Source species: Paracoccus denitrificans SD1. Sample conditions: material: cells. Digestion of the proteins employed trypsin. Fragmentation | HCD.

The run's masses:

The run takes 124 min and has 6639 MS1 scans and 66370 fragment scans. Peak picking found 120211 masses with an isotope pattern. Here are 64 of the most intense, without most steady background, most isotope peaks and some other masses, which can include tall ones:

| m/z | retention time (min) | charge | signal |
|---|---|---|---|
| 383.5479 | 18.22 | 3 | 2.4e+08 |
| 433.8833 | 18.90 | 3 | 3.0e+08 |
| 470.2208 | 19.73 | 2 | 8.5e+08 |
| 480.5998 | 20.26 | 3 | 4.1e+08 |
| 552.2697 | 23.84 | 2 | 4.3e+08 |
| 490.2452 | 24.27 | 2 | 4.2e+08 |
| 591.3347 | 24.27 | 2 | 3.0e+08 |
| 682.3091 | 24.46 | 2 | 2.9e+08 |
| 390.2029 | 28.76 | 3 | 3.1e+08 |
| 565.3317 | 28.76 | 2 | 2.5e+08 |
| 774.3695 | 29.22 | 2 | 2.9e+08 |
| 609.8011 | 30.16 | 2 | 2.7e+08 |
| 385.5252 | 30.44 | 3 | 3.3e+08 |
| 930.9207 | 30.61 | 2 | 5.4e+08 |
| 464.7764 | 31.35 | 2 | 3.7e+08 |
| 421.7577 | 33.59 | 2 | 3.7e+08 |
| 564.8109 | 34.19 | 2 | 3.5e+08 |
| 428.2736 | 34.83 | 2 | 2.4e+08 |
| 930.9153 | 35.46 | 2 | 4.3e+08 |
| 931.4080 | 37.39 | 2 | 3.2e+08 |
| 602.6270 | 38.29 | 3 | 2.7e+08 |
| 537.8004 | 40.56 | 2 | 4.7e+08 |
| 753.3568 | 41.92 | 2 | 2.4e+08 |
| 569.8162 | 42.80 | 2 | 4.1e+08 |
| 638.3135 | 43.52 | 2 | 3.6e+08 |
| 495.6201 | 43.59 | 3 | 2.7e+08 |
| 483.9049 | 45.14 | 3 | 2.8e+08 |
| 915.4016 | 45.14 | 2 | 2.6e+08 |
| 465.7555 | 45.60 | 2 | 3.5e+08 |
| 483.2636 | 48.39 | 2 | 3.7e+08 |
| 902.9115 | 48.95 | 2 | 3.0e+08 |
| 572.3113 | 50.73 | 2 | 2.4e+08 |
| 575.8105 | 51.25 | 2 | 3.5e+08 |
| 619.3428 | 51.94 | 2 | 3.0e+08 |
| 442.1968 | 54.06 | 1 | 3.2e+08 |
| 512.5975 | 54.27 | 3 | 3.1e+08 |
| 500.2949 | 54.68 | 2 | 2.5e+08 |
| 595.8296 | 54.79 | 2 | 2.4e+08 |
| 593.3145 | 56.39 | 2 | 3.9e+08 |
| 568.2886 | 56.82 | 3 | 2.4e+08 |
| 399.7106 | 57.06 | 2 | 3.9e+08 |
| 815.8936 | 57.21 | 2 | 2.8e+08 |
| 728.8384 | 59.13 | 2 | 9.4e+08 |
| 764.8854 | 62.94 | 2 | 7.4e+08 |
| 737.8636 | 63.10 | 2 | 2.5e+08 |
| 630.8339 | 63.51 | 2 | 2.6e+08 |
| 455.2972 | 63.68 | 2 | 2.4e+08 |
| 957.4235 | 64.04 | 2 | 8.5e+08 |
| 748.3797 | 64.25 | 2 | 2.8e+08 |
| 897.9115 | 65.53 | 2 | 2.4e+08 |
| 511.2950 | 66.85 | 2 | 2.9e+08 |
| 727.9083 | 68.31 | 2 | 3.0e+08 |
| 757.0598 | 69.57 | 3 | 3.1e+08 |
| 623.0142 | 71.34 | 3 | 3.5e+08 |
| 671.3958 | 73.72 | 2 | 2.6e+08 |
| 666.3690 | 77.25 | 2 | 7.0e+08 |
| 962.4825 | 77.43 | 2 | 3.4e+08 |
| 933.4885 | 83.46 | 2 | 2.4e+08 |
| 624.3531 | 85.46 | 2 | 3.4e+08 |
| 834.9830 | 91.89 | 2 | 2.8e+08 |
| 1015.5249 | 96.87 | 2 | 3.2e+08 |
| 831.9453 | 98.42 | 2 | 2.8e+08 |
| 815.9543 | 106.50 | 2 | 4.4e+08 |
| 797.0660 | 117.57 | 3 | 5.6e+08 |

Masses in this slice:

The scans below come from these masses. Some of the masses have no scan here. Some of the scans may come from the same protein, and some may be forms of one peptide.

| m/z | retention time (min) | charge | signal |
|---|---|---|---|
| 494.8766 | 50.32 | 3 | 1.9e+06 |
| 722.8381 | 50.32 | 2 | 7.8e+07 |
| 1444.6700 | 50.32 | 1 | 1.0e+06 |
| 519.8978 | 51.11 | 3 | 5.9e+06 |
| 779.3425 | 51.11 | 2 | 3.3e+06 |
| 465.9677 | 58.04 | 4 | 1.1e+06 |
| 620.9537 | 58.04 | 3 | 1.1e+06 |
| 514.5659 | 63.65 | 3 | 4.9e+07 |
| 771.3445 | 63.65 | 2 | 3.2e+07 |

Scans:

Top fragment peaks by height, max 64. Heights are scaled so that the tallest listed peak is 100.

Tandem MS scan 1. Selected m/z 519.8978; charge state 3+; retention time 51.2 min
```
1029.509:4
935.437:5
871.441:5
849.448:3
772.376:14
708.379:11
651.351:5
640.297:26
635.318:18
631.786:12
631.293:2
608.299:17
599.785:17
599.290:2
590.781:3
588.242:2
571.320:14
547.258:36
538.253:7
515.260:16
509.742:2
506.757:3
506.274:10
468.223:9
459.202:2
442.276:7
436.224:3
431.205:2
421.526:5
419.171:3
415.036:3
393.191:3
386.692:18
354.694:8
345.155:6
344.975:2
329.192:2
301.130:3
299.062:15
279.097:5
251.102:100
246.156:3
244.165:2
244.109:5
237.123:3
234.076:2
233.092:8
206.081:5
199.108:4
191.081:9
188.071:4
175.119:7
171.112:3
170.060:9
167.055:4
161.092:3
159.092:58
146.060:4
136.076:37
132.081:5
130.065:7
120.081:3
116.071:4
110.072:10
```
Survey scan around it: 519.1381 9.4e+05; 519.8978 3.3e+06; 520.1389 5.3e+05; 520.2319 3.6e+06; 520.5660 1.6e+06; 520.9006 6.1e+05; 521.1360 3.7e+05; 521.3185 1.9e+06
Shortlist: {"DYWGTYHELM(ox)AR": "very high, 99%"}
From: Malate dehydrogenase (Oxaloacetate-decarboxylating) (NADP(+))., Phosphate acetyltransferase (Pden_2224, A1B472)
Ion assignments: 110.07 (imm H) | 136.08 (imm Y) | 159.09 (imm W) | 175.12 (y1) | 244.11 (int(WG)) | 246.16 (y2) | 251.10 (a2) | 279.10 (b2) | 301.13 (int(YH)) | 329.19 (y3-CH4SO) | 345.16 (int(WGT)) | 354.69 (y6-CH4SO²⁺) | 386.69 (y6²⁺) | 393.19 (y3) | 436.22 (y7-CH4SO²⁺) | 442.28 (y4-CH4SO) | 468.22 (y7²⁺) | 506.27 (y4) | 509.74 (y8-H2O²⁺) | 515.26 (y9-CH4SO²⁺) | 538.25 (y9-H2O²⁺) | 547.26 (y9²⁺) | 571.32 (y5-CH4SO) | 608.30 (y10-CH4SO²⁺) | 631.29 (y10-H2O²⁺) | 631.79 (y10-NH3²⁺) | 635.32 (y5) | 640.30 (y10²⁺) | 708.38 (y6-CH4SO) | 772.38 (y6) | 871.44 (y7-CH4SO) | 935.44 (y7) | 1029.51 (y9-CH4SO)

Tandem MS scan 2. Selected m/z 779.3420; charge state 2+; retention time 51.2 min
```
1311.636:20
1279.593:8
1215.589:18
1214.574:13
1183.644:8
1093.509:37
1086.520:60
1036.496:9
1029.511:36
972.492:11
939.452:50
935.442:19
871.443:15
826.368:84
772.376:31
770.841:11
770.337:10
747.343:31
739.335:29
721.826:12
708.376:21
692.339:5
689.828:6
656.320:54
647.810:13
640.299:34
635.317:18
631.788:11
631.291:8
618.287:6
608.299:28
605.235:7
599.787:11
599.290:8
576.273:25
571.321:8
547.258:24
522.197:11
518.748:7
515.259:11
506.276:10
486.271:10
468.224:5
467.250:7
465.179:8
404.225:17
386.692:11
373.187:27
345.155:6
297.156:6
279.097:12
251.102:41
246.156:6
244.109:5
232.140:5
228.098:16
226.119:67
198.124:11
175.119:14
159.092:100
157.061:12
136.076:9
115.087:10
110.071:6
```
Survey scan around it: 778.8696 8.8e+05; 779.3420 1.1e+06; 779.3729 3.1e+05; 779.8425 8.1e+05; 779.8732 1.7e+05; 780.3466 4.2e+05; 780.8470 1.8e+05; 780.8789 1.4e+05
Same neutral mass as scan 1, in a different charge state and at about the same time. Shared peaks include that scan's y4, y5, y6, y6²⁺, y7, y7²⁺, y9²⁺ and y10²⁺.
Shortlist: {"DYWGTYHELM(ox)AR": "very high, 99%"}
From: Malate dehydrogenase (Oxaloacetate-decarboxylating) (NADP(+))., Phosphate acetyltransferase (Pden_2224, A1B472)
Ion assignments: 110.07 (imm H) | 136.08 (imm Y) | 159.09 (imm W) | 175.12 (y1) | 246.16 (y2) | 251.10 (a2) | 279.10 (b2) | 345.16 (int(WGT)) | 386.69 (y6²⁺) | 465.18 (b3) | 468.22 (y7²⁺) | 506.28 (y4) | 515.26 (y9-CH4SO²⁺) | 518.75 (y8²⁺) | 522.20 (b4) | 547.26 (y9²⁺) | 571.32 (y5-CH4SO) | 605.24 (b5-H2O) | 608.30 (y10-CH4SO²⁺) | 618.29 (y5-NH3) | 631.29 (y10-H2O²⁺) | 631.79 (y10-NH3²⁺) | 635.32 (y5) | 640.30 (y10²⁺) | 689.83 (y11-CH4SO²⁺) | 708.38 (y6-CH4SO) | 721.83 (y11²⁺) | 747.34 (precursor-CH4SO²⁺) | 770.34 (precursor-H2O²⁺) | 770.84 (precursor-H2O²⁺ isotope) | 772.38 (y6) | 871.44 (y7-CH4SO) | 935.44 (y7) | 972.49 (y8-CH4SO) | 1029.51 (y9-CH4SO) | 1036.50 (y8) | 1093.51 (y9) | 1215.59 (y10-CH4SO) | 1279.59 (y10)

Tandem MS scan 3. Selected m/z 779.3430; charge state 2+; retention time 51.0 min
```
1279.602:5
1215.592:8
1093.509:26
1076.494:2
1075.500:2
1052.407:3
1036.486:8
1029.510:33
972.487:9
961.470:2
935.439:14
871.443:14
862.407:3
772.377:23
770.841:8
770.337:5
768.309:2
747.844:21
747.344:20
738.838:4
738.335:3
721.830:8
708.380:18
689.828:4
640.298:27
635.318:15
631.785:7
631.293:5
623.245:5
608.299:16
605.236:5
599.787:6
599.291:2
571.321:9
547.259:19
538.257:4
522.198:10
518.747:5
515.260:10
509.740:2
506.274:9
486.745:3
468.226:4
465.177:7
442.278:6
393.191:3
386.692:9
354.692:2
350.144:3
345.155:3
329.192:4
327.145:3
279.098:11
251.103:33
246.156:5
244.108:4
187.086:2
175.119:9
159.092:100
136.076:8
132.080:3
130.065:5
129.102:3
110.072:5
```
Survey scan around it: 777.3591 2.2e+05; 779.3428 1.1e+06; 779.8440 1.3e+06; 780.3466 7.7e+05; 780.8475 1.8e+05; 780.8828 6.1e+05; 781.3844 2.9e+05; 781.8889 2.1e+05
Same neutral mass as scan 1, in a different charge state and at about the same time. The peaks in common include that scan's y4, y5, y6, y6²⁺, y7, y7²⁺, y9²⁺ and y10²⁺.
Shortlist: {"DYWGTYHELM(ox)AR": "very high, 99%"}
From: Malate dehydrogenase (Oxaloacetate-decarboxylating) (NADP(+))., Phosphate acetyltransferase (Pden_2224, A1B472)
Ion assignments: 110.07 (imm H) | 136.08 (imm Y) | 159.09 (imm W) | 175.12 (y1) | 244.11 (int(WG)) | 246.16 (y2) | 251.10 (a2) | 279.10 (b2) | 327.15 (int(WGT-H2O)) | 329.19 (y3-CH4SO) | 345.16 (int(WGT)) | 354.69 (y6-CH4SO²⁺) | 386.69 (y6²⁺) | 393.19 (y3) | 442.28 (y4-CH4SO) | 465.18 (b3) | 468.23 (y7²⁺) | 486.75 (y8-CH4SO²⁺) | 506.27 (y4) | 509.74 (y8-H2O²⁺) | 515.26 (y9-CH4SO²⁺) | 518.75 (y8²⁺) | 522.20 (b4) | 538.26 (y9-H2O²⁺) | 547.26 (y9²⁺) | 571.32 (y5-CH4SO) | 605.24 (b5-H2O) | 608.30 (y10-CH4SO²⁺) | 623.25 (b5) | 631.29 (y10-H2O²⁺) | 631.79 (y10-NH3²⁺) | 635.32 (y5) | 640.30 (y10²⁺) | 689.83 (y11-CH4SO²⁺) | 708.38 (y6-CH4SO) | 721.83 (y11²⁺) | 747.34 (precursor-CH4SO²⁺) | 747.84 (precursor-CH4SO²⁺ isotope) | 770.34 (precursor-H2O²⁺) | 770.84 (precursor-H2O²⁺ isotope) | 772.38 (y6) | 871.44 (y7-CH4SO) | 935.44 (y7) | 972.49 (y8-CH4SO) | 1029.51 (y9-CH4SO) | 1036.49 (y8) | 1052.41 (b8) | 1075.50 (y9-H2O) | 1076.49 (y9-H2O isotope) | 1093.51 (y9) | 1215.59 (y10-CH4SO)

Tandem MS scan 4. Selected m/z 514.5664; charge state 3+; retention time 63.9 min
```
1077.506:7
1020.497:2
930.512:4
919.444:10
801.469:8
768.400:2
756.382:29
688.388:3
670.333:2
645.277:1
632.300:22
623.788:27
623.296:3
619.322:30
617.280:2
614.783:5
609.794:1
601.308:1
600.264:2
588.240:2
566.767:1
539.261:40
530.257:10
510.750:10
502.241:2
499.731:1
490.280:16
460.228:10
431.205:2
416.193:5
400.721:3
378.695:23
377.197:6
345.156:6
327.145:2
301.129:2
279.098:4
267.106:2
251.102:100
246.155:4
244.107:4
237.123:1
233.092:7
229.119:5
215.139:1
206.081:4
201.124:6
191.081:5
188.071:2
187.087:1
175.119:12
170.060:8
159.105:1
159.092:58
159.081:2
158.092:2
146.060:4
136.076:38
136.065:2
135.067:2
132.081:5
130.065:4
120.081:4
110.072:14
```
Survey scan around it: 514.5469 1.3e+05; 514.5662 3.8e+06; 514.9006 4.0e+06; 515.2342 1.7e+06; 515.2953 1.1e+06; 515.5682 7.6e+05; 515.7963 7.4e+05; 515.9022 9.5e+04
Relative to scan 2, the neutral mass is about 15.99 Da lighter. The peaks in common include scan 2's b2, y1 and y2. Shifted by that mass, divided by the ion's charge: that scan's y4 to 490.28, y5 to 619.32, y6 to 756.38, y6²⁺ to 378.70, y7 to 919.44.
Shortlist: {"DYWGTYHELMAR": "very high, 99%"}
From: Malate dehydrogenase (Oxaloacetate-decarboxylating) (NADP(+))., Phosphate acetyltransferase (Pden_2224, A1B472)
Ion assignments: 110.07 (imm H) | 136.08 (imm Y) | 158.09 (y1-NH3) | 159.09 (imm W) | 175.12 (y1) | 244.11 (int(WG)) | 246.16 (y2) | 251.10 (a2) | 267.11 (int(HE)) | 279.10 (b2) | 301.13 (int(YH)) | 327.15 (int(WGT-H2O)) | 345.16 (int(WGT)) | 377.20 (y3) | 378.70 (y6²⁺) | 460.23 (y7²⁺) | 490.28 (y4) | 502.24 (y8-NH3²⁺) | 510.75 (y8²⁺) | 530.26 (y9-H2O²⁺) | 539.26 (y9²⁺) | 601.31 (y5-H2O) | 619.32 (y5) | 623.30 (y10-H2O²⁺) | 623.79 (y10-NH3²⁺) | 632.30 (y10²⁺) | 756.38 (y6) | 919.44 (y7) | 1020.50 (y8) | 1077.51 (y9)

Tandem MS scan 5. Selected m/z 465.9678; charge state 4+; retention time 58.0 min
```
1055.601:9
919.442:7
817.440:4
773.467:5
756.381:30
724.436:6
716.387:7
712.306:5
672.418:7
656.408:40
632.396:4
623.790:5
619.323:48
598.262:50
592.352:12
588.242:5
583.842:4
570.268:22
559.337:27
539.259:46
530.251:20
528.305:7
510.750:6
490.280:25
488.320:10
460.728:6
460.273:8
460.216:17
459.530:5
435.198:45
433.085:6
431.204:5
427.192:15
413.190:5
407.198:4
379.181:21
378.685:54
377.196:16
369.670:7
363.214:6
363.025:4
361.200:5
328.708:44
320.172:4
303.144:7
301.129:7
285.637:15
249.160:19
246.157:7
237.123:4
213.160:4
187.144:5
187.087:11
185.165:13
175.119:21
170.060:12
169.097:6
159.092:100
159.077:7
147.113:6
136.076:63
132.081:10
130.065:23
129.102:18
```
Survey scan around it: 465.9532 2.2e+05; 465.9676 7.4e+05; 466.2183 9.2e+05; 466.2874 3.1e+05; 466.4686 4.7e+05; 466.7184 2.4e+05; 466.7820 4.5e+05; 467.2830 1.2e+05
Against scan 4, the neutral mass is about 319.16 Da heavier. Recurring here: that scan's y2, y3, y4, y5, y6, y7, y8²⁺ and y9²⁺. Shifted by that mass: scan 4's b2 to 598.26 (b4 here).
Shortlist: {"YRDYWGTYHELMAR": "very high, 99%"}
From: Malate dehydrogenase (Oxaloacetate-decarboxylating) (NADP(+))., Phosphate acetyltransferase (Pden_2224, A1B472)
Ion assignments: 136.08 (imm Y) | 159.08 (int(GT)) | 159.09 (imm W) | 175.12 (y1) | 246.16 (y2) | 301.13 (int(YH)) | 303.14 (b2-NH3) | 320.17 (b2) | 377.20 (y3) | 435.20 (b3) | 490.28 (y4) | 510.75 (y8²⁺) | 530.25 (y9-H2O²⁺) | 539.26 (y9²⁺) | 570.27 (a4) | 598.26 (b4) | 619.32 (y5) | 623.79 (y10-NH3²⁺) | 756.38 (y6) | 919.44 (y7)

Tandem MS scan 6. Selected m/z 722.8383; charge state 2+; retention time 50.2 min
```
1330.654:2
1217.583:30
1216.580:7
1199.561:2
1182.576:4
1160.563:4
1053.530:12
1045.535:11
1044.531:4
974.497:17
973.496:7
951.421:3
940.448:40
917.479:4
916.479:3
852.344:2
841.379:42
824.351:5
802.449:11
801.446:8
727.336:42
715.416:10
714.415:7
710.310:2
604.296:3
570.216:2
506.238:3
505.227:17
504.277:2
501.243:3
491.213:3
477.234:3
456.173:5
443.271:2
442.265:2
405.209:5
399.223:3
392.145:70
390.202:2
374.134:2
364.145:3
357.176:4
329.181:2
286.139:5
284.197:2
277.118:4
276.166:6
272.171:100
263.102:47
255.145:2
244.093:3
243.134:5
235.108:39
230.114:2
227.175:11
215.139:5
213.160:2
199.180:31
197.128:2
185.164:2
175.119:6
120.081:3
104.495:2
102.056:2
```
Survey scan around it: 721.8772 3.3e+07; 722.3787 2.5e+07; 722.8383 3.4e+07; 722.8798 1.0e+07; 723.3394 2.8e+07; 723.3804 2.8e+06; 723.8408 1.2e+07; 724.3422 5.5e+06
Shortlist: {"DFEIVNPENDPR": "very high, 99%"}
From: Malate dehydrogenase (Oxaloacetate-decarboxylating) (NADP(+))., Phosphate acetyltransferase (Pden_2224, A1B472)
Ion assignments: 102.06 (imm E) | 120.08 (imm F) | 175.12 (y1) | 185.16 (int(IV-CO)) | 213.16 (int(IV)) | 215.14 (int(EI-CO)) | 235.11 (a2) | 243.13 (int(EI)) | 244.09 (int(EN)) | 255.15 (y2-NH3) | 263.10 (b2) | 272.17 (y2) | 277.12 (int(FE)) | 374.13 (b3-H2O) | 390.20 (int(FEI)) | 392.15 (b3) | 456.17 (int(PEND)) | 477.23 (a4) | 501.24 (y4) | 505.23 (b4) | 604.30 (b5) | 710.31 (y6-NH3) | 727.34 (y6) | 824.35 (y7-NH3) | 841.38 (y7) | 940.45 (y8) | 1053.53 (y9) | 1182.58 (y10)
Another precursor seems to contribute: LLGDAGDSPLVETR, charge 2, m/z 721.88; its peaks: 227.18 (b2) | 276.17 (y2) | 284.20 (b3) | 399.22 (b4) | 405.21 (y3) | 504.28 (y4) | 714.42 (y6) | 801.45 (y7) | 973.50 (y9) | 1044.53 (y10) | 1216.58 (y12)

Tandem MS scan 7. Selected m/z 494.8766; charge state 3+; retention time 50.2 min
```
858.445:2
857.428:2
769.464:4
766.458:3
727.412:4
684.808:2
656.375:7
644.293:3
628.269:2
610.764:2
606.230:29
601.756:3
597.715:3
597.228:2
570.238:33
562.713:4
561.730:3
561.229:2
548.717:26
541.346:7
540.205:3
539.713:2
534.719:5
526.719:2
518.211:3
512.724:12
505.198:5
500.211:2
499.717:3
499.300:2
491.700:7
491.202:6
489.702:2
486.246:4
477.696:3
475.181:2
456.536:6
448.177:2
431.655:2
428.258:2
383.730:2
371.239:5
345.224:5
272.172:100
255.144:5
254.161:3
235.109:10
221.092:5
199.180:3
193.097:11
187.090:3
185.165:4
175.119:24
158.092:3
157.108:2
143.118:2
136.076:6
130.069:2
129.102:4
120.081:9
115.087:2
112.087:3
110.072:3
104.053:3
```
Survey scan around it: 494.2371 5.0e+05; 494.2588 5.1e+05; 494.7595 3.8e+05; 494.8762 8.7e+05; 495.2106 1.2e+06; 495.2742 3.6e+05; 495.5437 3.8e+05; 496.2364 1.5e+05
Shortlist: {"DFEIVNPENDPR + a calcium ion in place of two protons (+37.947 Da) (site open)": "low, 40%", "other": "low, 60%"}
From: Malate dehydrogenase (Oxaloacetate-decarboxylating) (NADP(+))., Phosphate acetyltransferase (Pden_2224, A1B472), if the peptide is right
Ion assignments: 112.09 (imm R-NH3) | 120.08 (imm F) | 157.11 (y1-H2O) | 158.09 (y1-NH3) | 175.12 (y1) | 235.11 (a2) | 254.16 (y2-H2O) | 255.14 (y2-NH3) | 272.17 (y2) | 431.66 (y7-NH3²⁺) | 456.54 (y11³⁺) | 489.70 (y8²⁺) | 601.76 (y10-H2O²⁺) | 610.76 (y10²⁺)

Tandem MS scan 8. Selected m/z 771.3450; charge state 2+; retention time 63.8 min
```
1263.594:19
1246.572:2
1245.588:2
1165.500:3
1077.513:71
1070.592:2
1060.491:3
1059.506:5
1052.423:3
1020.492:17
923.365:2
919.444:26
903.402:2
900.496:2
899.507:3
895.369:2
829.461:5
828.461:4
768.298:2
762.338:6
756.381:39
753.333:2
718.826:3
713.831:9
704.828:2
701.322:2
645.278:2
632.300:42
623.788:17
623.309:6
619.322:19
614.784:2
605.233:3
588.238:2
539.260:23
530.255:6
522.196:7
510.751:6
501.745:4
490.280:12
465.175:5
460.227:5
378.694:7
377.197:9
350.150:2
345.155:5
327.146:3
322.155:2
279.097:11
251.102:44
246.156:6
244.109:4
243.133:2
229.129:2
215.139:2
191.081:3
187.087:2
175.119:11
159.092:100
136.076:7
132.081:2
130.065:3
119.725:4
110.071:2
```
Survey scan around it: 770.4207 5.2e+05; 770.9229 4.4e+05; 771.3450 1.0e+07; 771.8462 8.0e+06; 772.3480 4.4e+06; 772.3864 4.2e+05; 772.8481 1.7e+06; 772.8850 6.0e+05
The same neutral mass as scan 4, in a different charge state and at about the same time. The peaks in common include scan 4's y6²⁺, y7, y7²⁺, y8, y8²⁺, y9, y9²⁺ and y10²⁺.
Shortlist: {"DYWGTYHELMAR": "very high, 99%"}
From: Malate dehydrogenase (Oxaloacetate-decarboxylating) (NADP(+))., Phosphate acetyltransferase (Pden_2224, A1B472)
Ion assignments: 110.07 (imm H) | 136.08 (imm Y) | 159.09 (imm W) | 175.12 (y1) | 215.14 (int(EL-CO)) | 229.13 (y2-NH3) | 243.13 (int(EL)) | 244.11 (int(WG)) | 246.16 (y2) | 251.10 (a2) | 279.10 (b2) | 322.16 (int(YW-CO)) | 327.15 (int(WGT-H2O)) | 345.16 (int(WGT)) | 350.15 (int(YW)) | 377.20 (y3) | 378.69 (y6²⁺) | 460.23 (y7²⁺) | 465.18 (b3) | 490.28 (y4) | 501.75 (y8-H2O²⁺) | 510.75 (y8²⁺) | 522.20 (b4) | 530.26 (y9-H2O²⁺) | 539.26 (y9²⁺) | 605.23 (b5-H2O) | 619.32 (y5) | 623.79 (y10-NH3²⁺) | 632.30 (y10²⁺) | 704.83 (y11-H2O²⁺) | 713.83 (y11²⁺) | 756.38 (y6) | 762.34 (precursor-H2O²⁺) | 768.30 (b6-H2O) | 895.37 (a7) | 919.44 (y7) | 923.37 (b7) | 1020.49 (y8) | 1059.51 (y9-H2O) | 1060.49 (y9-NH3) | 1077.51 (y9) | 1165.50 (b9) | 1245.59 (y10-H2O) | 1246.57 (y10-NH3) | 1263.59 (y10)

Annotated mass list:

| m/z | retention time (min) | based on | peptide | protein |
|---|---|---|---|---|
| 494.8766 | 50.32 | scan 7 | DFEIVNPENDPR with a calcium ion in place of two protons (+37.947 Da); the site is not settled (only a guess) | Malate dehydrogenase (Oxaloacetate-decarboxylating) (NADP(+))., Phosphate acetyltransferase (A1B472), if the peptide is right |
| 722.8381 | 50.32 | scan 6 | DFEIVNPENDPR | Malate dehydrogenase (Oxaloacetate-decarboxylating) (NADP(+))., Phosphate acetyltransferase (A1B472) |
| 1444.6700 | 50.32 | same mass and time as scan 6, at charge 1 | DFEIVNPENDPR | Malate dehydrogenase (Oxaloacetate-decarboxylating) (NADP(+))., Phosphate acetyltransferase (A1B472) |
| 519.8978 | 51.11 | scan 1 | DYWGTYHELM(ox)AR | Malate dehydrogenase (Oxaloacetate-decarboxylating) (NADP(+))., Phosphate acetyltransferase (A1B472) |
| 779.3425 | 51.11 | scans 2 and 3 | DYWGTYHELM(ox)AR | Malate dehydrogenase (Oxaloacetate-decarboxylating) (NADP(+))., Phosphate acetyltransferase (A1B472) |
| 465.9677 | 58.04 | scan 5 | YRDYWGTYHELMAR | Malate dehydrogenase (Oxaloacetate-decarboxylating) (NADP(+))., Phosphate acetyltransferase (A1B472) |
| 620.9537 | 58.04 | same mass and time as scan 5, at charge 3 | YRDYWGTYHELMAR | Malate dehydrogenase (Oxaloacetate-decarboxylating) (NADP(+))., Phosphate acetyltransferase (A1B472) |
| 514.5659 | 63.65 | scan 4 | DYWGTYHELMAR | Malate dehydrogenase (Oxaloacetate-decarboxylating) (NADP(+))., Phosphate acetyltransferase (A1B472) |
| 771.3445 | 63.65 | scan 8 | DYWGTYHELMAR | Malate dehydrogenase (Oxaloacetate-decarboxylating) (NADP(+))., Phosphate acetyltransferase (A1B472) |

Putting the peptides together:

- Scans 1, 2, 3, 4, 5, 6 and 8: 3 peptides of Malate dehydrogenase (Oxaloacetate-decarboxylating) (NADP(+))., Phosphate acetyltransferase (Pden_2224, A1B472). These scans cover residues 498-523 of its 759 residues. Scan 7 may belong here too.